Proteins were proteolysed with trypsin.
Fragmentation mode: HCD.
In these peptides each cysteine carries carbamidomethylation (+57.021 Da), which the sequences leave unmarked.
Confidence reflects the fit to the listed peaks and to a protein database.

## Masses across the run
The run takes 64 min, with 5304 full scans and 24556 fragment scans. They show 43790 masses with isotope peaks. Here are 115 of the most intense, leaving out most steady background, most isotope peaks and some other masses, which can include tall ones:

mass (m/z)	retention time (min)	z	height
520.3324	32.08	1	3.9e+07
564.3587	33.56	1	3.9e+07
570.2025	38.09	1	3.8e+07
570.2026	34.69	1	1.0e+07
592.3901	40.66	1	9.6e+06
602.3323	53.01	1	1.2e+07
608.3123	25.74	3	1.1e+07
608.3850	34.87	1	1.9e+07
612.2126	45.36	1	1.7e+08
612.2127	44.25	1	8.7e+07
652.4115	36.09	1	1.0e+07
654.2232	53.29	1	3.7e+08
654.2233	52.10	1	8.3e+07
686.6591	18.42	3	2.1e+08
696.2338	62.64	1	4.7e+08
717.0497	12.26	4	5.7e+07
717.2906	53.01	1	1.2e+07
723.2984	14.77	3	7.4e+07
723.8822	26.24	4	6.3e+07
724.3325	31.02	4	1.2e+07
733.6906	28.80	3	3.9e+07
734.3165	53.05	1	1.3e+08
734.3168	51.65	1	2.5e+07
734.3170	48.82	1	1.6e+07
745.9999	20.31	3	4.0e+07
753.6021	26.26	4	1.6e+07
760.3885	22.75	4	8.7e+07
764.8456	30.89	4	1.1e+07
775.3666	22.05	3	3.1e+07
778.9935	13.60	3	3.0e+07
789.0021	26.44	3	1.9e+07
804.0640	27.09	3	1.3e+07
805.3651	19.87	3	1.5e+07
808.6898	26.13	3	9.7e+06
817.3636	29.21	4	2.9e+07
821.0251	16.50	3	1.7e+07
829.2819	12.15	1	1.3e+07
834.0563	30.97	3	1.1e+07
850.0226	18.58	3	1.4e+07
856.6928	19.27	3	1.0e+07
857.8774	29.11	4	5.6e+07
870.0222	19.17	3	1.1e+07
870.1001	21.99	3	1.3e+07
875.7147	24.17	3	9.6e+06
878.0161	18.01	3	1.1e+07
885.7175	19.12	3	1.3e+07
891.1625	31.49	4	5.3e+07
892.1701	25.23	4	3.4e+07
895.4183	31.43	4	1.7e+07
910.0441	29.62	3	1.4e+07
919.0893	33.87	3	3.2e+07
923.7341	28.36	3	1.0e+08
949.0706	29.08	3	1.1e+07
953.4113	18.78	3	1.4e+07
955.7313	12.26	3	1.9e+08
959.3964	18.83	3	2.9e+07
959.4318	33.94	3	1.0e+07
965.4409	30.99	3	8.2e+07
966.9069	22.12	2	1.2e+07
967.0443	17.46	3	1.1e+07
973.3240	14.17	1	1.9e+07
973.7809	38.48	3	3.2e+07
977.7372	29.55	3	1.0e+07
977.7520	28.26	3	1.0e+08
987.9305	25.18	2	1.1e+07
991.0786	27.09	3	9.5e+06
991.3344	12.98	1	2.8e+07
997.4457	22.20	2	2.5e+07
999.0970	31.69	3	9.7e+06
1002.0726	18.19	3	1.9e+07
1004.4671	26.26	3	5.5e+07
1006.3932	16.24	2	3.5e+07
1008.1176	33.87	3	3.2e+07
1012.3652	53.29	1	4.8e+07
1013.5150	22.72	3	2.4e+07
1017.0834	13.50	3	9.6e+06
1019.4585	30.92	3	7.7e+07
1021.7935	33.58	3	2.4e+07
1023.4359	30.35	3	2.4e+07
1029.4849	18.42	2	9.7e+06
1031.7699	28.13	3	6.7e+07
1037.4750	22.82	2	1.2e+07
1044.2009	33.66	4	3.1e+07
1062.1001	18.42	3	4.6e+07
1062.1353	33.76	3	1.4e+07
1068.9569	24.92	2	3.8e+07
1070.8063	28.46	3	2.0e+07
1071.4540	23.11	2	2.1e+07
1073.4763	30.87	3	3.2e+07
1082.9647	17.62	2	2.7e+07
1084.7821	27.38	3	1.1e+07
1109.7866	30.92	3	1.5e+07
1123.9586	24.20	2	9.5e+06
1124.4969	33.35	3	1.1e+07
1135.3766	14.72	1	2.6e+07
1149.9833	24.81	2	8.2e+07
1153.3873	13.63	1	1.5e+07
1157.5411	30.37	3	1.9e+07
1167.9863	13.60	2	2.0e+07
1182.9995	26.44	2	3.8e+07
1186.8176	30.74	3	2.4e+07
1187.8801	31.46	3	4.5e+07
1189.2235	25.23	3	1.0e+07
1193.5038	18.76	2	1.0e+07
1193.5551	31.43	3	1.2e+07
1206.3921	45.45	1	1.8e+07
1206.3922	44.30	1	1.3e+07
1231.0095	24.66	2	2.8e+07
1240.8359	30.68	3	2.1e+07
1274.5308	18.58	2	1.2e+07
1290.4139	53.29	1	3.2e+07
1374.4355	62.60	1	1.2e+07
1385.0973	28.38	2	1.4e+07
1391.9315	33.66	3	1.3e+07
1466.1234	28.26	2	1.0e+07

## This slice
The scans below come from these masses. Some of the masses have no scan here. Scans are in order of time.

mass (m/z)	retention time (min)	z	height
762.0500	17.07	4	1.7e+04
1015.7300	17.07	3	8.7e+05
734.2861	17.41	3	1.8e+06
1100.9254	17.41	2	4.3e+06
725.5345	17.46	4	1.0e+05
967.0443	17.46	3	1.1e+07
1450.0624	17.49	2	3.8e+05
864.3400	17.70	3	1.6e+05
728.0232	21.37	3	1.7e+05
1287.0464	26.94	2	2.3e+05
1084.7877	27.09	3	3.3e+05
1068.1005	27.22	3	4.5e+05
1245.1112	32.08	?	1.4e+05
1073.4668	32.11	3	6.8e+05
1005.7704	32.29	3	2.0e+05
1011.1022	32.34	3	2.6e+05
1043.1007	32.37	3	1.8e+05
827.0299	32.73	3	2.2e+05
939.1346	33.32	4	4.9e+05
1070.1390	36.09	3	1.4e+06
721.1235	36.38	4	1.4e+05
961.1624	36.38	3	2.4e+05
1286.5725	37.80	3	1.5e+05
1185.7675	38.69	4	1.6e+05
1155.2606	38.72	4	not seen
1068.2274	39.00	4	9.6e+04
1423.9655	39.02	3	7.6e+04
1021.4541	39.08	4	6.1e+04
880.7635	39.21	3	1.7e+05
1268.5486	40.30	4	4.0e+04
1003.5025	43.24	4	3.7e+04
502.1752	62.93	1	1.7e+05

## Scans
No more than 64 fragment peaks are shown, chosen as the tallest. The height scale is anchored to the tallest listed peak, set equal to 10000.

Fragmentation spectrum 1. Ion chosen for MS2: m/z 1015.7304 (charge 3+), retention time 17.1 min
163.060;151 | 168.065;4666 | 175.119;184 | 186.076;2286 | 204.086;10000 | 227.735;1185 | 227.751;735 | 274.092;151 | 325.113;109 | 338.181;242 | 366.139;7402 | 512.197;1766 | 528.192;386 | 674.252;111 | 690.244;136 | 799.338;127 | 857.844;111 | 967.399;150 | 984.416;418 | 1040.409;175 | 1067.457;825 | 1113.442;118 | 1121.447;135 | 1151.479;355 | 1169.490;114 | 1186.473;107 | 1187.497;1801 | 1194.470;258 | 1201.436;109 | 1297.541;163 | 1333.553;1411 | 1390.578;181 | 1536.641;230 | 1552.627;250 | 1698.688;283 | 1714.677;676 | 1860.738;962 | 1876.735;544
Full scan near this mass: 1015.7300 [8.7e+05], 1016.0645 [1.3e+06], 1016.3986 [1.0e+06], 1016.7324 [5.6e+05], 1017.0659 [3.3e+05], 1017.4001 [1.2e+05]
Fragment annotation: y1 +R = 175.119; y2 +Y = 338.181; y6 = 799.338; ox HexNAc-2H2O = 168.065; ox HexNAc-H2O = 186.076; ox HexNAc = 204.086; ox HexHexNAc = 366.139; ox HexHexNAcFuc = 512.197; ox Hex2HexNAc = 528.192; Y4 2+ = 857.844; Y0 = 984.416; Y1 = 1187.497; Y1+Fuc = 1333.553; Y2 = 1390.578; Y2+Fuc = 1536.641; Y3 = 1552.627; Y4 = 1714.677; Y5 = 1876.735
Suggested sequence: NASNMEYR carrying about 2061 Da of N-glycan of unsettled composition
Probability correct: 90%
Runners-up: n/a

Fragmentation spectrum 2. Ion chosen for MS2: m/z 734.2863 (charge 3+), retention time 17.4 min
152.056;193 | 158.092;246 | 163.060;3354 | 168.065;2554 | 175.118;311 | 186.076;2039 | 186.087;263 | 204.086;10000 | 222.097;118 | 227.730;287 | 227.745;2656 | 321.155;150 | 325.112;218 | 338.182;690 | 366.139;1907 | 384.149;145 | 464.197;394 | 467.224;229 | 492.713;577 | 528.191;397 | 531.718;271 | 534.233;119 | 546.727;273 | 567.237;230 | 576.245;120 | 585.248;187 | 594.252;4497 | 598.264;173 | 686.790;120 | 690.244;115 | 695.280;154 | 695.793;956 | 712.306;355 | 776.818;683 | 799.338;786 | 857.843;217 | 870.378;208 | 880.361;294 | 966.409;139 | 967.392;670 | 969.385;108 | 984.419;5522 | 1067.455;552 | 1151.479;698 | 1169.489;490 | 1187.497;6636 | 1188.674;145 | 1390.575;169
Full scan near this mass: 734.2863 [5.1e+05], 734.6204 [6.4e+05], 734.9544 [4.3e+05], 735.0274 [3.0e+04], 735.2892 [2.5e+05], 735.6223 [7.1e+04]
Fragment annotation: y1 +R = 175.118; y2 +Y = 338.182; y3 +E = 467.224; y4 +M = 598.264; y5 +N = 712.306; y6 +S = 799.338; y7 +A = 870.378; b2 +NA = 186.087; y2-NH3 = 321.155; y5-NH3 = 695.280; a2 = 158.092; ox HexNAc-2H2O = 168.065; ox HexNAc-H2O = 186.076; ox HexNAc = 204.086; ox HexHexNAc = 366.139; Y2 3+ = 464.197; Y0 2+ = 492.713; ox Hex2HexNAc = 528.191; Y1 2+ = 594.252; Y2 2+ = 695.793; Y3 2+ = 776.818; Y4 2+ = 857.843; Y0 = 984.419; Y1 = 1187.497; Y2 = 1390.575
Suggested sequence: N[Glycan:HexNAc2Hex5]ASNMEYR
Probability correct: 90%
Runners-up: n/a

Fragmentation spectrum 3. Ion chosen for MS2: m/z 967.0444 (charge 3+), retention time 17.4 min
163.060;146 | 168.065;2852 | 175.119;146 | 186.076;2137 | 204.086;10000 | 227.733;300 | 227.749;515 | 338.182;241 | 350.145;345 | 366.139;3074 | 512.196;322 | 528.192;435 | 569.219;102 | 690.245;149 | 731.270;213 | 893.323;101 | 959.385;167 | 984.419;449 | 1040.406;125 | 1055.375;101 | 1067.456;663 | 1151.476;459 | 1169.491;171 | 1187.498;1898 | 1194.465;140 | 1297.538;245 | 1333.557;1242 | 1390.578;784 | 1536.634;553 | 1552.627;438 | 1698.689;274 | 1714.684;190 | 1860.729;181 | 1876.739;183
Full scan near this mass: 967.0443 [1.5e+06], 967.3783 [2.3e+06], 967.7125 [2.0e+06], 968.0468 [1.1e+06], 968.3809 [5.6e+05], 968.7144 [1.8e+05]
Fragment annotation: y1 +R = 175.119; y2 +Y = 338.182; ox HexNAc-2H2O = 168.065; ox HexNAc-H2O = 186.076; ox HexNAc = 204.086; ox HexHexNAc = 366.139; ox HexHexNAcFuc = 512.196; ox Hex2HexNAc = 528.192; Y0 = 984.419; Y1 = 1187.498; Y1+Fuc = 1333.557; Y2 = 1390.578; Y2+Fuc = 1536.634; Y3 = 1552.627; Y4 = 1714.684; Y5 = 1876.739
Suggested sequence: NASNMEYR, glycosylated (about 1915 Da of glycan, composition uncertain)
Probability correct: 90%
Runners-up: n/a

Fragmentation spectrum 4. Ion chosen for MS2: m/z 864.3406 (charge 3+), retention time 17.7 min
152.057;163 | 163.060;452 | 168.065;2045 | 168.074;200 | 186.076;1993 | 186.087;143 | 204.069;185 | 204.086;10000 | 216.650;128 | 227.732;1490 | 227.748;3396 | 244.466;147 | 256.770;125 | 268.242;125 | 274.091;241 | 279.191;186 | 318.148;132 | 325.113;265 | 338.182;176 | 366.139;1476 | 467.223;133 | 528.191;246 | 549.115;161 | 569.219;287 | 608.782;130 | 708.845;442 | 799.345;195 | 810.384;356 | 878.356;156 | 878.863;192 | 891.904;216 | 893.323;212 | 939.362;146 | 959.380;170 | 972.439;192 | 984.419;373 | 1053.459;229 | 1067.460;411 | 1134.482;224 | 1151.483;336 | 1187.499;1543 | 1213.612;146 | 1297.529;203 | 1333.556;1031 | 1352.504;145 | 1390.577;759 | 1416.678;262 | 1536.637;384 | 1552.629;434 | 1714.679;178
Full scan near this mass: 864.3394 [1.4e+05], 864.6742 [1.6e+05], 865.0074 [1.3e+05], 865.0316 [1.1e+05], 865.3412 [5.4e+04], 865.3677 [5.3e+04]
Fragment annotation: y2 +YR = 338.182; y3 +E = 467.223; y6 +SNM = 799.345; b2 +NA = 186.087; b2-H2O = 168.074; ox HexNAc-2H2O = 168.065; ox HexNAc-H2O = 186.076; ox HexNAc = 204.086; ox HexHexNAc = 366.139; ox Hex2HexNAc = 528.191; Y0 = 984.419; Y1 = 1187.499; Y1+Fuc = 1333.556; Y2 = 1390.577; Y2+Fuc = 1536.637; Y3 = 1552.629; Y4 = 1714.679
Suggested sequence: N[Glycan:HexNAc4Hex4Fuc1]ASNMEYR
Probability correct: 90%
Runners-up: n/a

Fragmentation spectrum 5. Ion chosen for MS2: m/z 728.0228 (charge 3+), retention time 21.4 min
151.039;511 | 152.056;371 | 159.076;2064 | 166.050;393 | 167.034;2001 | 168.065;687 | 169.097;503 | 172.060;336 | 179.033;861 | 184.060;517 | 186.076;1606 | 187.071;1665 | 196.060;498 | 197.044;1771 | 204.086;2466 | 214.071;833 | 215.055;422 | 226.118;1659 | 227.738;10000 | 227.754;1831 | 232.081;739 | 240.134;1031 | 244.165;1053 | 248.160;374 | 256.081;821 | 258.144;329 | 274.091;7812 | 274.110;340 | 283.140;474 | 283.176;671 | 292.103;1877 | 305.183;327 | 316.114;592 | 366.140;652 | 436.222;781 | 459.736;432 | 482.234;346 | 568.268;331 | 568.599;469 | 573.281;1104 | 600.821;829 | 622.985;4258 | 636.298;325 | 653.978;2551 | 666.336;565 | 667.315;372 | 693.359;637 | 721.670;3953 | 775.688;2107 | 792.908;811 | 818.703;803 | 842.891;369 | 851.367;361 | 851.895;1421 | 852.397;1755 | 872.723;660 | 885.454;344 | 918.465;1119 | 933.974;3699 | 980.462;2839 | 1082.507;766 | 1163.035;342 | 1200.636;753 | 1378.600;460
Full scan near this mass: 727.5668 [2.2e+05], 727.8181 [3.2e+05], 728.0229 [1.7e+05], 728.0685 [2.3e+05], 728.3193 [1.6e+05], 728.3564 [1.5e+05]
Fragment annotation: y2 +PK = 244.165; y7 = 693.359; y9 +PQ = 918.465; y9 2+ = 459.736; y12 +PGK = 1200.636; y12 2+ = 600.821; y16 2+ = 792.908; y18 2+ +AN = 885.454; y19 2+ +P = 933.974; y19 3+ = 622.985; b2 +DA = 187.071; b3 +E = 316.114; a2 = 159.076
Suggested sequence: DAEPANAQGQPGKPQASGYAPK
Probability correct: 90%
Runners-up: n/a

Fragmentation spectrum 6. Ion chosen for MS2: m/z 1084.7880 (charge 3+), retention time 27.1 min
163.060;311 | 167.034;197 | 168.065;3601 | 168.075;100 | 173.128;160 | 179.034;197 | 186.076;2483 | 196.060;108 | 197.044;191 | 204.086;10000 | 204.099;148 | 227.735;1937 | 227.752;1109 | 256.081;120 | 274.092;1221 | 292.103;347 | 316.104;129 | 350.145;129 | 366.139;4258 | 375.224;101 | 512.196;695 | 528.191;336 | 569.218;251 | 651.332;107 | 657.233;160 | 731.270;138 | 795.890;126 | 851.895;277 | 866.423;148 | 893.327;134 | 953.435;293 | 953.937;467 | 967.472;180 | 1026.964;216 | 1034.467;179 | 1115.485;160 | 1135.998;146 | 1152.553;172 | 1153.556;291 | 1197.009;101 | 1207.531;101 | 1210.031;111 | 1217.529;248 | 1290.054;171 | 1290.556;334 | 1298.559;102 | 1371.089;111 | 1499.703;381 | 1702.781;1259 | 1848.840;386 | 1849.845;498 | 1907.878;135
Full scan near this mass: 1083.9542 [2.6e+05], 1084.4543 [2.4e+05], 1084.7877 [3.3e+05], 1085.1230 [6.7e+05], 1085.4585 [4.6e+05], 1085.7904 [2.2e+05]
Fragment annotation: y3 +VEK = 375.224; y5 +EF = 651.332; y7 +SQ = 866.423; y8 +T = 967.472; b11-NH3 = 1207.531; a2 = 173.128; ox HexNAc-2H2O = 168.065; ox HexNAc-H2O = 186.076; ox HexNAc = 204.086; ox HexHexNAc = 366.139; ox HexHexNAcFuc = 512.196; ox Hex2HexNAc = 528.191; Y1 2+ = 851.895; Y2 2+ = 953.435; Y3 2+ = 1034.467; Y4 2+ = 1115.485; Y0 = 1499.703; Y1 = 1702.781; Y1+Fuc = 1848.840; Y2 2+ 13C = 953.937; Y1+Fuc 13C = 1849.845
Suggested sequence: SISNMTSQEFVEK plus an N-glycan near 1753 Da; its composition is open
Probability correct: 90%
Runners-up: n/a

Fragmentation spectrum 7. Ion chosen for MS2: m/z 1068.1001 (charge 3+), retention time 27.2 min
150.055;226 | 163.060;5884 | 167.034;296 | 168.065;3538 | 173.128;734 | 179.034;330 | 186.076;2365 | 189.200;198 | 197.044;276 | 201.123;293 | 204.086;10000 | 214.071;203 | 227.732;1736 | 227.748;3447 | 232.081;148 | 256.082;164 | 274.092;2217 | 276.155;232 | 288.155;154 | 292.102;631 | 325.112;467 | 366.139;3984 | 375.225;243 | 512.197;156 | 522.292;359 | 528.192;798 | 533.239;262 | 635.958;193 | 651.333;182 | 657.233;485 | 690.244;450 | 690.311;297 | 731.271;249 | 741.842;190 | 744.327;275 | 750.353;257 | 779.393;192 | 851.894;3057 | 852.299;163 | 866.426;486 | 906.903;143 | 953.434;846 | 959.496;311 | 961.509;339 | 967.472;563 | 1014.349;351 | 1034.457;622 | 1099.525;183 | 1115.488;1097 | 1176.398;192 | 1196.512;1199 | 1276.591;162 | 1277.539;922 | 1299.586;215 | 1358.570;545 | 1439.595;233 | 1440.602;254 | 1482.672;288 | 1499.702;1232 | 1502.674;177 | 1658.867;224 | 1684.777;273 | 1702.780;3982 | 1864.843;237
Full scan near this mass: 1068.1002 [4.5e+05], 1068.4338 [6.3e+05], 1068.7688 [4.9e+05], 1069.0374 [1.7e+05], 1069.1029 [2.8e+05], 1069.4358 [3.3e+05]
Fragment annotation: y2 +EK = 276.155; y3 +V = 375.225; y4 +F = 522.292; y5 +E = 651.333; y6 +Q = 779.393; y7 +S = 866.426; y8 +T = 967.472; y11 +SNM = 1299.586; b2 +SI = 201.123; b3 +S = 288.155; b5 +NM = 533.239; a2 = 173.128; ox HexNAc-2H2O = 168.065; ox HexNAc-H2O = 186.076; ox HexNAc = 204.086; ox HexHexNAc = 366.139; ox Hex2HexNAc = 528.192; Y2 3+ = 635.958; Y0 2+ = 750.353; Y1 2+ = 851.894; Y2 2+ = 953.434; Y3 2+ = 1034.457; Y4 2+ = 1115.488; Y5 2+ = 1196.512; Y0 = 1499.702; Y1 = 1702.780
Suggested sequence: SISNMTSQEFVEK carrying about 1703 Da of N-glycan of unsettled composition
Probability correct: 90%
Runners-up: n/a

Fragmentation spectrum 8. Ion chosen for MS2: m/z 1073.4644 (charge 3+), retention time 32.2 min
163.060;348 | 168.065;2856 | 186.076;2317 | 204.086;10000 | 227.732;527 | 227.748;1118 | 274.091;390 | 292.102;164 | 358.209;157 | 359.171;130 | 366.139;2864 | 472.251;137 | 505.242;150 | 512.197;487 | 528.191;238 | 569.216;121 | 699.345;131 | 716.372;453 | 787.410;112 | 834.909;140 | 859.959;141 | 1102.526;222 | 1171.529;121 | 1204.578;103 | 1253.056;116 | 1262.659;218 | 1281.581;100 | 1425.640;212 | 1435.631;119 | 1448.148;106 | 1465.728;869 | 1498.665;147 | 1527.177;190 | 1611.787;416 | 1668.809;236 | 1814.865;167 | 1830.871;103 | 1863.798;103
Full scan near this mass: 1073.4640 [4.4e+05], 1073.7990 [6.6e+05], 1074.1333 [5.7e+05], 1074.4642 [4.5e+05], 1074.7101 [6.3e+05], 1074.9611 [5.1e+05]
Fragment annotation: y3 +PNK = 358.209; y4 +N = 472.251; y6 +PF = 716.372; y7 +A = 787.410; y6-NH3 = 699.345; ox HexNAc-2H2O = 168.065; ox HexNAc-H2O = 186.076; ox HexNAc = 204.086; ox HexHexNAc = 366.139; ox HexHexNAcFuc = 512.197; ox Hex2HexNAc = 528.191; Y2 2+ = 834.909; Y0 = 1262.659; Y1 = 1465.728; Y1+Fuc = 1611.787; Y2 = 1668.809; Y2+Fuc = 1814.865; Y3 = 1830.871; int(PFN) = 359.171
Suggested sequence: INFTAPFNPNK plus an N-glycan near 1956 Da; its composition is open
Probability correct: 90%
Runners-up: n/a

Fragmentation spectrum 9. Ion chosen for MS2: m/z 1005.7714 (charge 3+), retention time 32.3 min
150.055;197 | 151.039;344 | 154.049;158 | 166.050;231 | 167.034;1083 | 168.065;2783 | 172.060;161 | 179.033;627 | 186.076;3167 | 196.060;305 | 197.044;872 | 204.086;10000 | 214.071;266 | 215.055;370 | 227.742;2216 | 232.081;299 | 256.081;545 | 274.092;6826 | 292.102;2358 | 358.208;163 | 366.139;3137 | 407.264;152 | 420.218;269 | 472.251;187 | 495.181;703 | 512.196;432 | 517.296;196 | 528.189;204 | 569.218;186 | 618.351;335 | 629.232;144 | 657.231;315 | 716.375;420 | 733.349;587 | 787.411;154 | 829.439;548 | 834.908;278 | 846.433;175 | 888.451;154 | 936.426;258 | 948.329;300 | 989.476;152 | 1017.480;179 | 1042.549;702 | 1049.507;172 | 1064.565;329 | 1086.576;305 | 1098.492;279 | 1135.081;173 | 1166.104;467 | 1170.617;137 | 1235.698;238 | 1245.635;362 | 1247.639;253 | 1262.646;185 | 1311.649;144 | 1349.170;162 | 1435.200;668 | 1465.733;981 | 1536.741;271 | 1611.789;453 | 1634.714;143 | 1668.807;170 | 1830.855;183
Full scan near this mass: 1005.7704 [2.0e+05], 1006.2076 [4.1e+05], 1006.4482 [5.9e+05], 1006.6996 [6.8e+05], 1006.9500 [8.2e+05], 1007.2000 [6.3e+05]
Fragment annotation: y3 +PNK = 358.208; y4 +N = 472.251; y6 +PF = 716.375; y7 +A = 787.411; y8 +T = 888.451; ox HexNAc-2H2O = 168.065; ox HexNAc-H2O = 186.076; ox HexNAc = 204.086; ox HexHexNAc = 366.139; ox HexHexNAcFuc = 512.196; ox Hex2HexNAc = 528.189; Y2 2+ = 834.908; Y0 = 1262.646; Y1 = 1465.733; Y1+Fuc = 1611.789; Y2 = 1668.807; Y3 = 1830.855
Suggested sequence: INFTAPFNPNK with an N-glycan of about 1753 Da, composition not settled
Probability correct: 90%
Runners-up: n/a

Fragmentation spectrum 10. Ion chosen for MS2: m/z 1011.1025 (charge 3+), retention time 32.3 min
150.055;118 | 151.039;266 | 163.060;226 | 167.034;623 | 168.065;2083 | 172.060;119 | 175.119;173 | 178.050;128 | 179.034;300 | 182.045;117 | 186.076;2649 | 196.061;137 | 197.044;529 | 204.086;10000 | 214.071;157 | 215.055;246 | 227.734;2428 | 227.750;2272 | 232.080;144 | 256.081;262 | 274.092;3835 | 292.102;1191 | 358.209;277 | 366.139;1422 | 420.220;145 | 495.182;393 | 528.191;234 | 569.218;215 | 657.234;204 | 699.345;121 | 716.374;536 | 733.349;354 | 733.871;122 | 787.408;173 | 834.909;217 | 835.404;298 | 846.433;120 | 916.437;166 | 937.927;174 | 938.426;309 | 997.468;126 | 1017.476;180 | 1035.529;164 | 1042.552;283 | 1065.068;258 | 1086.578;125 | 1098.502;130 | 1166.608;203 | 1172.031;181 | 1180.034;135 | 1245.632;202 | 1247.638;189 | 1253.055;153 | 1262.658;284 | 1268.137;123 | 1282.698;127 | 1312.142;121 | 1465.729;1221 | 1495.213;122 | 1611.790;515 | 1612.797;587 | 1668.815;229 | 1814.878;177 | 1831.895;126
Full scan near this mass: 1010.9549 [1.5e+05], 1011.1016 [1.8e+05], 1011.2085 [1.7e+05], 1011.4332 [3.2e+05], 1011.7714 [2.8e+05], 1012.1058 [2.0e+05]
Fragment annotation: y3 +PNK = 358.209; y6 +PFN = 716.374; y7 +A = 787.408; y9 +FT = 1035.529; y6-NH3 = 699.345; ox HexNAc-2H2O = 168.065; ox HexNAc-H2O = 186.076; ox HexNAc = 204.086; ox HexHexNAc = 366.139; ox Hex2HexNAc = 528.191; Y2 2+ = 834.909; Y0 = 1262.658; Y1 = 1465.729; Y1+Fuc = 1611.790; Y2 = 1668.815; Y2+Fuc = 1814.878; Y2 2+ 13C = 835.404; Y1+Fuc 13C = 1612.797
Suggested sequence: INFTAPFNPNK plus an N-glycan near 1769 Da; its composition is open
Probability correct: 90%
Runners-up: n/a

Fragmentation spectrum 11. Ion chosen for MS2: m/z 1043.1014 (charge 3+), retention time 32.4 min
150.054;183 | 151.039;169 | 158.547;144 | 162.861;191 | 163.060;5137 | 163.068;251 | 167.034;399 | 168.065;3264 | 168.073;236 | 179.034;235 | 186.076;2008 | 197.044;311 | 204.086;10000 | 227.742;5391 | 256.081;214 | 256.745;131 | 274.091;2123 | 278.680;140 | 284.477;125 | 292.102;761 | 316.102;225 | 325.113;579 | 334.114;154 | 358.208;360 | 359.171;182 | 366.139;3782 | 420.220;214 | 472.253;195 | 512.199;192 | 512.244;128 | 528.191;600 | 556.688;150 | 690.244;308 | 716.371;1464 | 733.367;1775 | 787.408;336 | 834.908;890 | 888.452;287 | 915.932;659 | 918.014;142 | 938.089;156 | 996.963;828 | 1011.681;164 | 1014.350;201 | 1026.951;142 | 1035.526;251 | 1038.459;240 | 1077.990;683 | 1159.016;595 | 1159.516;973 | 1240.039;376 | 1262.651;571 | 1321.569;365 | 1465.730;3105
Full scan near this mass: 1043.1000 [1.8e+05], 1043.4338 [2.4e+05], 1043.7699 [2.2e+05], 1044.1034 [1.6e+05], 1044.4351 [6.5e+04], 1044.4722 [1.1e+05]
Fragment annotation: y3 +PNK = 358.208; y4 +N = 472.253; y6 +PF = 716.371; y7 +A = 787.408; y8 +T = 888.452; y9 +F = 1035.526; ox HexNAc-2H2O = 168.065; ox HexNAc-H2O = 186.076; ox HexNAc = 204.086; ox HexHexNAc = 366.139; ox Hex2HexNAc = 528.191; Y1 2+ = 733.367; Y2 2+ = 834.908; Y3 2+ = 915.932; Y4 2+ = 996.963; Y5 2+ = 1077.990; Y0 = 1262.651; Y1 = 1465.730; int(PFN) = 359.171
Suggested sequence: INFTAPFNPNK plus an N-glycan near 1865 Da; its composition is open
Probability correct: 90%
Runners-up: n/a

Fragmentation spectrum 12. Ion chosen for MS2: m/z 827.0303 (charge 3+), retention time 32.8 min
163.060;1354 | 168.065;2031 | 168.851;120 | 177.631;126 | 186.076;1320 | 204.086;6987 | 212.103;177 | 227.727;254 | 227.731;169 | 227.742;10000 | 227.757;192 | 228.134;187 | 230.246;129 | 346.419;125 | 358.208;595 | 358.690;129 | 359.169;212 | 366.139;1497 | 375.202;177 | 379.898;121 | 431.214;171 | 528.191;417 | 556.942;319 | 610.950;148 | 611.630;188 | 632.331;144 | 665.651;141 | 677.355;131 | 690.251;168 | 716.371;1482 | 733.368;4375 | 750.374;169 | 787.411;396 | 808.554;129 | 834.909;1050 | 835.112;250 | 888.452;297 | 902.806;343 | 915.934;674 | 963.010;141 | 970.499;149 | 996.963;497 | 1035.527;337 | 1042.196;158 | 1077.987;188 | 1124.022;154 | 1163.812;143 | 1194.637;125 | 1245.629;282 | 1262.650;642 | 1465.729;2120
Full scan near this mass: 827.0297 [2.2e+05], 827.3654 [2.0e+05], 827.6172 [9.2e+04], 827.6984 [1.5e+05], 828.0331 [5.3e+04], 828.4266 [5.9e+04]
Fragment annotation: y3 +PNK = 358.208; y6 +PFN = 716.371; y6 2+ = 358.690; y7 +A = 787.411; y8 +T = 888.452; y9 +F = 1035.527; b2 +IN = 228.134; b3 +F = 375.202; ox HexNAc-2H2O = 168.065; ox HexNAc-H2O = 186.076; ox HexNAc = 204.086; ox HexHexNAc = 366.139; ox Hex2HexNAc = 528.191; Y2 3+ = 556.942; Y1 2+ = 733.368; Y2 2+ = 834.909; Y3 2+ = 915.934; Y4 2+ = 996.963; Y5 2+ = 1077.987; Y0 = 1262.650; Y1 = 1465.729; int(NP) = 212.103; int(PFN) = 359.169
Suggested sequence: IN[Glycan:HexNAc2Hex5]FTAPFNPNK
Probability correct: 90%
Runners-up: n/a

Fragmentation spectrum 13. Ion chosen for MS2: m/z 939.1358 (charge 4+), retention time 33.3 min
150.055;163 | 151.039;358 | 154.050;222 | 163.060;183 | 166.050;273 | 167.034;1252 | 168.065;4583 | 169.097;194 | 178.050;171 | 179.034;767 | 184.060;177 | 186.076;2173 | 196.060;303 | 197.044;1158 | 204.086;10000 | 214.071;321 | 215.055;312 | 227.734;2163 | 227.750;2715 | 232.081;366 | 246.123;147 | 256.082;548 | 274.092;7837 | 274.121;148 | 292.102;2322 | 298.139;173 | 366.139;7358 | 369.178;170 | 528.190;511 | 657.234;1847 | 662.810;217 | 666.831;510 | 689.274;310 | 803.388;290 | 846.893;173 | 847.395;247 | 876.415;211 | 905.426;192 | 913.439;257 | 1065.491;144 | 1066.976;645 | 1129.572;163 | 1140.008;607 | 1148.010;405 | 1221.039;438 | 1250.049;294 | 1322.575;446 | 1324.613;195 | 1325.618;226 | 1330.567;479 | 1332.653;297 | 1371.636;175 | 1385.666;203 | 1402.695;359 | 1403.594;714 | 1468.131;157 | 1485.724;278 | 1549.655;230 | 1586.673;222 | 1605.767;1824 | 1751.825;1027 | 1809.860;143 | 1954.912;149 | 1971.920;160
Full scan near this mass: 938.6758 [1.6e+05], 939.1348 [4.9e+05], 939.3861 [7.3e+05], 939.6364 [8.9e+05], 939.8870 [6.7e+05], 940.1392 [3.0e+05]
Fragment annotation: -
Suggested sequence: unknown

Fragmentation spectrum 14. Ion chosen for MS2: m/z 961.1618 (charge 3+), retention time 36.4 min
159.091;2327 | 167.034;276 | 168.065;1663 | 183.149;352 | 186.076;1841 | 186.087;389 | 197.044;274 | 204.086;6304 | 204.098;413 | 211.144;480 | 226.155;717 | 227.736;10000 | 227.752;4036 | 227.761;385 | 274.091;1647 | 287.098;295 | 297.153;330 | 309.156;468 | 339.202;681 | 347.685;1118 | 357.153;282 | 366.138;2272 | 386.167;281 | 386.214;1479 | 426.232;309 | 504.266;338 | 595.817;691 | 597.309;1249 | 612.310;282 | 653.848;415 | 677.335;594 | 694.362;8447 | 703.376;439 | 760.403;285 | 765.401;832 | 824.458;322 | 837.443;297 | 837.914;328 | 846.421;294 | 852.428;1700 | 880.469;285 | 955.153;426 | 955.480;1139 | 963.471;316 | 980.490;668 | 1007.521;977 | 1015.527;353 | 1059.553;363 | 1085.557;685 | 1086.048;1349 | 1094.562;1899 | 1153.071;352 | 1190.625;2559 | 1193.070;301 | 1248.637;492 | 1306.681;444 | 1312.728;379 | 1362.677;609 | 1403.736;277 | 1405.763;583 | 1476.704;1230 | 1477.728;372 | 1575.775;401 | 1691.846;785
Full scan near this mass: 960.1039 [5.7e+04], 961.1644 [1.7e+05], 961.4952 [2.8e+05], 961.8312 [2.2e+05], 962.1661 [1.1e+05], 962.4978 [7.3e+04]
Fragment annotation: y3 +PNR = 386.214; y5 +PN = 597.309; y6 +P = 694.362; y6 2+ = 347.685; y7 +A = 765.401; y8 +S = 852.428; y9 +Q = 980.490; y11 +PL = 1190.625; y11 2+ = 595.817; y13 +GD = 1362.677; y14 +N = 1476.704; y15 +V = 1575.775; b2 +AN = 186.087; b4 +GN = 357.153; b10 = 1007.521; b10 2+ = 504.266; b12 +WL = 1306.681; b12 2+ = 653.848; b13 +V = 1405.763; b13 2+ = 703.376; b14 2+ +N = 760.403; b16 +GD = 1691.846; b16 2+ = 846.421; b19 2+ +PLQ = 1015.527; b21 2+ +SA = 1094.562; b24 2+ +PPN = 1248.637; y6-NH3 = 677.335; y9-NH3 = 963.471; b16-NH3 2+ = 837.914; b21-H2O 2+ = 1085.557; b21-NH3 2+ = 1086.048; p-H2O 3+ = 955.153; p-NH3 3+ = 955.480; int(PL-CO) = 183.149; int(PL) = 211.144; int(PK) = 226.155; int(NGD) = 287.098; int(PPN) = 309.156; int(PLQ) = 339.202; int(VNGD) = 386.167; int(PTVQ) = 426.232; int(PTVQW) = 612.310; immonium W = 159.091
Suggested sequence: ANGNPKPTVQWLVNGDPLQSAPPNPNR
Probability correct: 99%
Runners-up: n/a

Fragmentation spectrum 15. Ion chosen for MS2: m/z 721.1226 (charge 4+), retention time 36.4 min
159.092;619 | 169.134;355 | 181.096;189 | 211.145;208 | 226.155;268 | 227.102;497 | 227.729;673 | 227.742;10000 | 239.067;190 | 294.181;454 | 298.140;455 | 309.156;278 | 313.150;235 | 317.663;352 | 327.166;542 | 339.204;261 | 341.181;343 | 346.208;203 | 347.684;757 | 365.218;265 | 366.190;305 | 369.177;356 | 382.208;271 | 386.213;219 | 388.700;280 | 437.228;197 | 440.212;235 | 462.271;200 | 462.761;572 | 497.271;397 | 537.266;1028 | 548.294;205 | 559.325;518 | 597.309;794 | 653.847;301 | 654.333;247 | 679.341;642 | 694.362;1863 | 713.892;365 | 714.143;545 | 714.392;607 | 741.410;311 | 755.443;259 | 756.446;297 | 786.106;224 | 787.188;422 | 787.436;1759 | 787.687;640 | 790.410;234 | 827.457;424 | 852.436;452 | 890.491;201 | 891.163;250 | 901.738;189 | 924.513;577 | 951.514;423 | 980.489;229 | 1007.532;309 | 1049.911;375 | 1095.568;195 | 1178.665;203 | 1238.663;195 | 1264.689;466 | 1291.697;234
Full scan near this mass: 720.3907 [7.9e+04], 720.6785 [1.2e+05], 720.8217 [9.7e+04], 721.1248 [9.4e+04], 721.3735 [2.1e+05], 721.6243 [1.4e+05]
Same neutral mass as scan 14, in a different charge state and at about the same time. The peaks in common include scan 14's b10, b12 2+, y3, y5, y6, y6 2+, y8 and y9.
Fragment annotation: y3 +PNR = 386.213; y5 +PN = 597.309; y6 +P = 694.362; y6 2+ = 347.684; y8 +SA = 852.436; y9 +Q = 980.489; b10 = 1007.532; b12 2+ +WL = 653.847; immonium W = 159.092
Suggested sequence: ANGNPKPTVQWLVNGDPLQSAPPNPNR
Probability correct: 90%
Runners-up: n/a

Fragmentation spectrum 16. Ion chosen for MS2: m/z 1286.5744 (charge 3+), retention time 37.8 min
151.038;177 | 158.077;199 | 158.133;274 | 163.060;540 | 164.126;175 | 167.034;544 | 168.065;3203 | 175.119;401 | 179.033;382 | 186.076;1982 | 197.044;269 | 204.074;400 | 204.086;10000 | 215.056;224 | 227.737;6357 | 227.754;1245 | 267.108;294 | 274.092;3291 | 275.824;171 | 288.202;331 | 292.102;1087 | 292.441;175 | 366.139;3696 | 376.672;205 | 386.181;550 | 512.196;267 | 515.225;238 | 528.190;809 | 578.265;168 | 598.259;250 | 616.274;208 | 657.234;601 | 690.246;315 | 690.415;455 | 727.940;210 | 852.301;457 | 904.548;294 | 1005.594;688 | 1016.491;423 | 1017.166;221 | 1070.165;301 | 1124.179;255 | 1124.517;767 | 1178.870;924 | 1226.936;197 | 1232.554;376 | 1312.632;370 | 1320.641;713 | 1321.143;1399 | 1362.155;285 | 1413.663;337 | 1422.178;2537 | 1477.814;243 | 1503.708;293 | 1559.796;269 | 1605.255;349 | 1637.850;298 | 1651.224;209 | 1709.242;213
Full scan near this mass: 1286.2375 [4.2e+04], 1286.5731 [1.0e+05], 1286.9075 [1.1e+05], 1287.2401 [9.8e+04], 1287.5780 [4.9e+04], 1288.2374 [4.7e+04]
Fragment annotation: y1 +R = 175.119; y2 +L = 288.202; y6 = 690.415; y8 +TL = 904.548; y9 +T = 1005.594; y14 = 1477.814; y15 +C = 1637.850; b3 +TFH = 386.181; b4 +E = 515.225; b5 +T = 616.274; b5-H2O = 598.259; ox HexNAc-2H2O = 168.065; ox HexNAc-H2O = 186.076; ox HexNAc = 204.086; ox HexHexNAc = 366.139; ox Hex2HexNAc = 528.190; Y3 3+ = 1070.165; Y4 3+ = 1124.179; Y0 2+ = 1320.641; Y1 2+ = 1422.178; int(HE) = 267.108; Y4 3+ 13C = 1124.517; Y0 2+ 13C = 1321.143
Suggested sequence: TFHETLNCCGSNTLTTLTTTVLR, glycosylated (about 1216 Da of glycan, composition uncertain), taking the precursor as the M+1 isotope peak
Probability correct: 90%
Runners-up: n/a

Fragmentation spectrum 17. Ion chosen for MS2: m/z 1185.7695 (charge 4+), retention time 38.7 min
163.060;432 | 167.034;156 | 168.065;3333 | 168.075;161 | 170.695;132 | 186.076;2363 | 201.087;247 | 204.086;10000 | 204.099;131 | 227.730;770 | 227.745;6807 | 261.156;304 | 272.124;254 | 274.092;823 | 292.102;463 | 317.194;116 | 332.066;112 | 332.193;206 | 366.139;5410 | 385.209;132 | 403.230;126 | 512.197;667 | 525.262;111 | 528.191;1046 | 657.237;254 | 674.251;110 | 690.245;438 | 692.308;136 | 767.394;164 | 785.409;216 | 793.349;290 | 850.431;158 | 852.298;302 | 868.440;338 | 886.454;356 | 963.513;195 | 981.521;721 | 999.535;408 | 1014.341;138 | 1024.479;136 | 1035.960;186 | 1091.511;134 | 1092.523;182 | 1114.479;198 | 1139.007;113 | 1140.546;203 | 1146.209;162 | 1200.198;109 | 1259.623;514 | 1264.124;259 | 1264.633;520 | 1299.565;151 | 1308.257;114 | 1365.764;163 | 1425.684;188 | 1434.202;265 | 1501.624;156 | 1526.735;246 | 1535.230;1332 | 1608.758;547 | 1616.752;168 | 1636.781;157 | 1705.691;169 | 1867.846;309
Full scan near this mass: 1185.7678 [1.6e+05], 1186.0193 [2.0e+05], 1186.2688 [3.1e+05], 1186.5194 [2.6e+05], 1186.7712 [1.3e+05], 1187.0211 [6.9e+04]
Fragment annotation: y2 +NK = 261.156; y3 +A = 332.193; y4 +A = 403.230; y6 +CE = 692.308; y7 +T = 793.349; y10 +GTY = 1114.479; y14 = 1501.624; y18 = 1867.846; b2 +AE = 201.087; b3 +A = 272.124; b4 +L = 385.209; b8 = 785.409; b9 +T = 886.454; b10 +L = 999.535; b14 = 1365.764; b8-H2O = 767.394; b9-H2O = 868.440; b10-H2O = 981.521; ox HexNAc-2H2O = 168.065; ox HexNAc-H2O = 186.076; ox HexNAc = 204.086; ox HexHexNAc = 366.139; ox HexHexNAcFuc = 512.197; ox Hex2HexNAc = 528.191; Y2 3+ = 1091.511; Y1 2+ = 1535.230; Y2 2+ = 1636.781
Suggested sequence: AEALGETLTLPGLVSADNGTYTCEAANK, glycosylated (about 1874 Da of glycan, composition uncertain)
Probability correct: 90%
Runners-up: n/a

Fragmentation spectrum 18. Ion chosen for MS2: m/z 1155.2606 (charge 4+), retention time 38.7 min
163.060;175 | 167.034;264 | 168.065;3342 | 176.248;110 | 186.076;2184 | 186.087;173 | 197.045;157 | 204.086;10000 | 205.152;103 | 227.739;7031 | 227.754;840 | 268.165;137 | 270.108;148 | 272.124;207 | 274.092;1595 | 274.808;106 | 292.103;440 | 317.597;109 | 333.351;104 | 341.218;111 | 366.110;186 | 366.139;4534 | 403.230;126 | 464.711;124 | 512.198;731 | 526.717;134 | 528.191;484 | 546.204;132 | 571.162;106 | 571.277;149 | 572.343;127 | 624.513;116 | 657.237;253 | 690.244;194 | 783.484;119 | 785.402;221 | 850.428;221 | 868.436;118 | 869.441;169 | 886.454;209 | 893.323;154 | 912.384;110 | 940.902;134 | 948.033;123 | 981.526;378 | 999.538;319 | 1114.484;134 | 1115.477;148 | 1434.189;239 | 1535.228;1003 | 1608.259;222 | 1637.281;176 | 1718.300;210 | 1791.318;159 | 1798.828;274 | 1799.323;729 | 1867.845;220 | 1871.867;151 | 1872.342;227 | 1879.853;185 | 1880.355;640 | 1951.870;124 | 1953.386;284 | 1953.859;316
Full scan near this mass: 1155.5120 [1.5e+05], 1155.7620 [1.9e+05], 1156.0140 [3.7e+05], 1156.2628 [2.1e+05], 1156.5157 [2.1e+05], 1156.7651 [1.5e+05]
Fragment annotation: y4 = 403.230; y10 = 1114.484; y18 = 1867.845; b3 +AEA = 272.124; b6 +LGE = 571.277; b8 +TL = 785.402; b9 +T = 886.454; b10 +L = 999.538; b9-H2O = 868.436; b10-H2O = 981.526; ox HexNAc-2H2O = 168.065; ox HexNAc-H2O = 186.076; ox HexNAc = 204.086; ox NeuAc-H2O = 274.092; ox NeuAc = 292.103; ox HexHexNAc = 366.139; ox Hex2HexNAc = 528.191; ox HexHexNAcNeuAc = 657.237; Y1 2+ = 1535.228; Y4 2+ = 1798.828; Y5 2+ = 1879.853; int(AN) = 186.087; int(LPG) = 268.165; Y4 2+ 13C = 1799.323; Y5 2+ 13C = 1880.355
Suggested sequence: AEALGETLTLPGLVSADNGTYTCEAANK carrying about 1752 Da of N-glycan of unsettled composition
Probability correct: 90%
Runners-up: n/a

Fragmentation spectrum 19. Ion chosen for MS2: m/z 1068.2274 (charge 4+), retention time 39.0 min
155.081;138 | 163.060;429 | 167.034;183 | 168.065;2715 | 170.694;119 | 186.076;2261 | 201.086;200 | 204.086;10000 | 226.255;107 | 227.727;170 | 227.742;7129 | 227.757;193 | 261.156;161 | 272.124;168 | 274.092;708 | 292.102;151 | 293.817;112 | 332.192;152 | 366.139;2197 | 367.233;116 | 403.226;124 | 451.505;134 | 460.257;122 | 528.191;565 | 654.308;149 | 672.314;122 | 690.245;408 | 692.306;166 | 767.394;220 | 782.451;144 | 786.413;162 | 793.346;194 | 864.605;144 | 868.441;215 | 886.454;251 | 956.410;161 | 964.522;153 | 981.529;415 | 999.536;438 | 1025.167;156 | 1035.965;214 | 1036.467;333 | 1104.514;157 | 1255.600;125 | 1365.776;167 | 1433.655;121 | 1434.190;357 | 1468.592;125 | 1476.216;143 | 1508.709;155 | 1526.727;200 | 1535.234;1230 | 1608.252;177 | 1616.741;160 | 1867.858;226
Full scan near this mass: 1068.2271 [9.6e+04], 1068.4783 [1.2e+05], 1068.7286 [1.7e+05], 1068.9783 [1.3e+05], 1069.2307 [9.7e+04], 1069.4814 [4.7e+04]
Fragment annotation: y2 +NK = 261.156; y3 +A = 332.192; y4 +A = 403.226; y6 +CE = 692.306; y7 +T = 793.346; y8 +Y = 956.410; y18 = 1867.858; b2 +AE = 201.086; b3 +A = 272.124; b7 = 672.314; b9 +LT = 886.454; b10 +L = 999.536; b14 = 1365.776; b7-H2O = 654.308; b8-H2O = 767.394; b9-H2O = 868.441; b10-H2O = 981.529; ox HexNAc-2H2O = 168.065; ox HexNAc-H2O = 186.076; ox HexNAc = 204.086; ox HexHexNAc = 366.139; ox Hex2HexNAc = 528.191; Y1 2+ = 1535.234; Y1+Fuc 2+ = 1608.252; int(PG) = 155.081; int(PGLV) = 367.233
Suggested sequence: AEALGETLTLPGLVSADNGTYTCEAANK carrying about 1404 Da of N-glycan of unsettled composition
Probability correct: 90%
Runners-up: n/a

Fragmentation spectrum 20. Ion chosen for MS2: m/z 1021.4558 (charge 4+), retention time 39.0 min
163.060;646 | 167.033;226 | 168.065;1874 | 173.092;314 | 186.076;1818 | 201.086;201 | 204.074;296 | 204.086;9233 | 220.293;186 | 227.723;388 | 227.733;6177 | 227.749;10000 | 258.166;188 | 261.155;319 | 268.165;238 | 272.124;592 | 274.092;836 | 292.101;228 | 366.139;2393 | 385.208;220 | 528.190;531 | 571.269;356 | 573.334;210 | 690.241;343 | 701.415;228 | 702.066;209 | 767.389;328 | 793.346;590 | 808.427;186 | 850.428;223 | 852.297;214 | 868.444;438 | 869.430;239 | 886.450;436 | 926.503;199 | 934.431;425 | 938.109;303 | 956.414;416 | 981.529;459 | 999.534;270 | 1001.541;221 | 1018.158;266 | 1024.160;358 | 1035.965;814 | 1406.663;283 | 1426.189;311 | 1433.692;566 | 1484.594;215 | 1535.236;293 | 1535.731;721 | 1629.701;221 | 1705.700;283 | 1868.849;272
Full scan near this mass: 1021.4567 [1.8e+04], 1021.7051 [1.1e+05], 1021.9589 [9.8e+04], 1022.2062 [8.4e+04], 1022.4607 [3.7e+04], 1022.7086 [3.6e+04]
Fragment annotation: y2 +NK = 261.155; y7 = 793.346; y8 +Y = 956.414; y18 2+ = 934.431; b2 +AE = 201.086; b3 +A = 272.124; b4 +L = 385.208; b6 +GE = 571.269; b9 +TLT = 886.450; b10 +L = 999.534; y14-NH3 = 1484.594; b8-H2O = 767.389; b9-H2O = 868.444; b10-H2O = 981.529; a2 = 173.092; ox HexNAc-2H2O = 168.065; ox HexNAc-H2O = 186.076; ox HexNAc = 204.086; ox HexHexNAc = 366.139; ox Hex2HexNAc = 528.190; Y0 2+ = 1433.692; Y1 2+ = 1535.236; int(LPG) = 268.165; Y1 2+ 13C = 1535.731
Suggested sequence: AEALGETLTLPGLVSADNGTYTCEAANK plus an N-glycan near 1216 Da; its composition is open
Probability correct: 90%
Runners-up: n/a

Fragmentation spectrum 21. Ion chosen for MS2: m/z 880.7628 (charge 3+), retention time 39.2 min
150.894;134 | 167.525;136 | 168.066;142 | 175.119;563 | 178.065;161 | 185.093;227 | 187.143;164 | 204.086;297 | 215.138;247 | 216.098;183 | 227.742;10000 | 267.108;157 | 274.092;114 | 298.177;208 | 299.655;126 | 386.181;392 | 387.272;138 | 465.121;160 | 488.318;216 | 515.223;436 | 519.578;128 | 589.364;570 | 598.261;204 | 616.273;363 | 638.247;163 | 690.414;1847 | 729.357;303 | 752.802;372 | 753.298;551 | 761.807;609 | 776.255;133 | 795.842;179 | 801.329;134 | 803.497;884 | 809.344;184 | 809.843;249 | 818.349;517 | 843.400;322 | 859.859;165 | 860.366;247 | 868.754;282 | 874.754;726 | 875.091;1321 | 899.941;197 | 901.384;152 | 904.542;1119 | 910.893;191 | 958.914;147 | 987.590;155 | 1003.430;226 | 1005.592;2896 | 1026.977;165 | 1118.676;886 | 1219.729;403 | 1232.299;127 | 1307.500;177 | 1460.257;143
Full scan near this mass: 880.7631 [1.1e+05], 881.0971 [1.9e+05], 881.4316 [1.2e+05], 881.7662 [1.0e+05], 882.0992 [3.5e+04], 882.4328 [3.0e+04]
Fragment annotation: y1 +R = 175.119; y3 +VL = 387.272; y4 +T = 488.318; y5 +T = 589.364; y6 +T = 690.414; y7 +L = 803.497; y8 +T = 904.542; y9 +T = 1005.592; y10 +L = 1118.676; y11 +T = 1219.729; b3 +TFH = 386.181; b4 +E = 515.223; b5 +T = 616.273; b6 +L = 729.357; b7 +N = 843.400; b8 +C = 1003.430; b11 +CGS = 1307.500; b13 2+ +NT = 761.807; b14 2+ +L = 818.349; y9-H2O = 987.590; b5-H2O = 598.261; b13-H2O 2+ = 752.802; b13-NH3 2+ = 753.298; b14-H2O 2+ = 809.344; b14-NH3 2+ = 809.843; b15-H2O 2+ = 859.859; b15-NH3 2+ = 860.366; p-H2O 3+ = 874.754; p-NH3 3+ = 875.091; int(TL-CO) = 187.143; int(TL) = 215.138; int(NT) = 216.098; int(HE) = 267.108; int(CCGS) = 465.121
Suggested sequence: TFHETLNCCGSNTLTTLTTTVLR
Probability correct: 99%
Runners-up: n/a

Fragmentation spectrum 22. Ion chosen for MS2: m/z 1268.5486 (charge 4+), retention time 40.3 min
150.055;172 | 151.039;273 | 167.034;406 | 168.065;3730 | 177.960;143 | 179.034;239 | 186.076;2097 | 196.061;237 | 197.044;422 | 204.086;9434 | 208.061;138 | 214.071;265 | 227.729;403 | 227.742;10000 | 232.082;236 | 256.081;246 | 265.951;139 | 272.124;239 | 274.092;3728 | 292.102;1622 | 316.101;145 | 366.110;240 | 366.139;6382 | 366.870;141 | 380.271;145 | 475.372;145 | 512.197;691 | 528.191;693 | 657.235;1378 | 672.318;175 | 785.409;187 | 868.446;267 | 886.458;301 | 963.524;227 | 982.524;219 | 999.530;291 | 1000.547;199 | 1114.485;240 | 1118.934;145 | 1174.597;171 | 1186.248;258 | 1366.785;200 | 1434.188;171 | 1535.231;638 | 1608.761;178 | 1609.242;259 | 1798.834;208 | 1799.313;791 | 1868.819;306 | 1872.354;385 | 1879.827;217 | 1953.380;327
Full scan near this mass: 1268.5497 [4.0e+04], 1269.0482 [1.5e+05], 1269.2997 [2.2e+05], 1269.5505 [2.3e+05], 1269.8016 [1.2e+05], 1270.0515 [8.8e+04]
Fragment annotation: y10 = 1114.485; b3 +AEA = 272.124; b7 = 672.318; b8 +L = 785.409; b9 +T = 886.458; b10 +L = 999.530; b9-H2O = 868.446; ox HexNAc-2H2O = 168.065; ox HexNAc-H2O = 186.076; ox HexNAc = 204.086; ox NeuAc-H2O = 274.092; ox NeuAc = 292.102; ox HexHexNAc = 366.139; ox Hex2HexNAc = 528.191; ox HexHexNAcNeuAc = 657.235; Y1 2+ = 1535.231; Y4 2+ = 1798.834; Y5 2+ = 1879.827
Suggested sequence: AEALGETLTLPGLVSADNGTYTCEAANK plus an N-glycan near 2205 Da; its composition is open
Probability correct: 90%
Runners-up: n/a

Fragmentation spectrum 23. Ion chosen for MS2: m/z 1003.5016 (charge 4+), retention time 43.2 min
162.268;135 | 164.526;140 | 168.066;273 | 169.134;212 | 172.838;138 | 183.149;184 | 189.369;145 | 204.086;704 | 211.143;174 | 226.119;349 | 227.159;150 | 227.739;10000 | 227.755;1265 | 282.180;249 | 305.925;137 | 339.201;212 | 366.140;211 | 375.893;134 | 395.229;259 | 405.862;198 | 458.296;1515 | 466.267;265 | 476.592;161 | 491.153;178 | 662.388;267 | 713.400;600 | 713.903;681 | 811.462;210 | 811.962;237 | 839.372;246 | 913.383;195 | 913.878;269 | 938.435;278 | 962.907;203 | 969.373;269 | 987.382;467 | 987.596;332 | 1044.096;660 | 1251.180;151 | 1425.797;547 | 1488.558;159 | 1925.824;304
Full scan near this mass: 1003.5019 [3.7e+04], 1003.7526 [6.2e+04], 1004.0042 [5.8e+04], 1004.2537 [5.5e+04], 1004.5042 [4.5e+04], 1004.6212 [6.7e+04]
Fragment annotation: y4 = 458.296; y14 = 1425.797; y14 2+ = 713.400; y16 2+ +PV = 811.462; y21 2+ = 1044.096; b4 = 491.153; b9 = 987.382; b9-H2O = 969.373; y14 2+ 13C = 713.903; y16 2+ 13C = 811.962
Suggested sequence: CQDSPNPTSPQDCPQIVPSPLAPVPTGGSQDILVPLTK
Probability correct: 60%
Runners-up: anything else (40%)

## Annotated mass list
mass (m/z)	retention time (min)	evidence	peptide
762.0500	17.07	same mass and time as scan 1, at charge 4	NASNMEYR plus an N-glycan near 2061 Da; its composition is open
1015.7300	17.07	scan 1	NASNMEYR with an N-glycan of about 2061 Da, composition not settled
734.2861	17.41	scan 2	N[Glycan:HexNAc2Hex5]ASNMEYR
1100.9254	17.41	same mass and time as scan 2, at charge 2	N[Glycan:HexNAc2Hex5]ASNMEYR
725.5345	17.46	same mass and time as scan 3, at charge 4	NASNMEYR with an N-glycan of about 1915 Da, composition not settled
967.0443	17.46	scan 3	NASNMEYR with an N-glycan of about 1915 Da, composition not settled
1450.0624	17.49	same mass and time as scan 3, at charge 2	NASNMEYR, glycosylated (about 1915 Da of glycan, composition uncertain)
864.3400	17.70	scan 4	N[Glycan:HexNAc4Hex4Fuc1]ASNMEYR
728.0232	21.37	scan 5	DAEPANAQGQPGKPQASGYAPK
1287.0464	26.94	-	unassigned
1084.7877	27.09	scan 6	SISNMTSQEFVEK carrying about 1753 Da of N-glycan of unsettled composition
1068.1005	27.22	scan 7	SISNMTSQEFVEK carrying about 1703 Da of N-glycan of unsettled composition
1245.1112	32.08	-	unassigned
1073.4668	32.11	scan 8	INFTAPFNPNK carrying about 1956 Da of N-glycan of unsettled composition
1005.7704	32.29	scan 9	INFTAPFNPNK plus an N-glycan near 1753 Da; its composition is open
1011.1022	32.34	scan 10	INFTAPFNPNK plus an N-glycan near 1769 Da; its composition is open
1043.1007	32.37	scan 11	INFTAPFNPNK with an N-glycan of about 1865 Da, composition not settled
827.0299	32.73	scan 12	IN[Glycan:HexNAc2Hex5]FTAPFNPNK
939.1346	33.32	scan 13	unassigned
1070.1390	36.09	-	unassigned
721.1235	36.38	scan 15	ANGNPKPTVQWLVNGDPLQSAPPNPNR
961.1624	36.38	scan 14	ANGNPKPTVQWLVNGDPLQSAPPNPNR
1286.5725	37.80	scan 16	TFHETLNCCGSNTLTTLTTTVLR plus an N-glycan near 1216 Da; its composition is open, taking the precursor as the M+1 isotope peak
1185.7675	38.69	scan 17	AEALGETLTLPGLVSADNGTYTCEAANK plus an N-glycan near 1874 Da; its composition is open
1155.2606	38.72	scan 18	AEALGETLTLPGLVSADNGTYTCEAANK carrying about 1752 Da of N-glycan of unsettled composition
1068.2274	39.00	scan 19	AEALGETLTLPGLVSADNGTYTCEAANK, glycosylated (about 1404 Da of glycan, composition uncertain)
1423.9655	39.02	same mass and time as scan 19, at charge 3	AEALGETLTLPGLVSADNGTYTCEAANK with an N-glycan of about 1404 Da, composition not settled
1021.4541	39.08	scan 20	AEALGETLTLPGLVSADNGTYTCEAANK with an N-glycan of about 1216 Da, composition not settled
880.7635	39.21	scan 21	TFHETLNCCGSNTLTTLTTTVLR
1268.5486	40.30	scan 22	AEALGETLTLPGLVSADNGTYTCEAANK, glycosylated (about 2205 Da of glycan, composition uncertain)
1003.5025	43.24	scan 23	CQDSPNPTSPQDCPQIVPSPLAPVPTGGSQDILVPLTK (uncertain)
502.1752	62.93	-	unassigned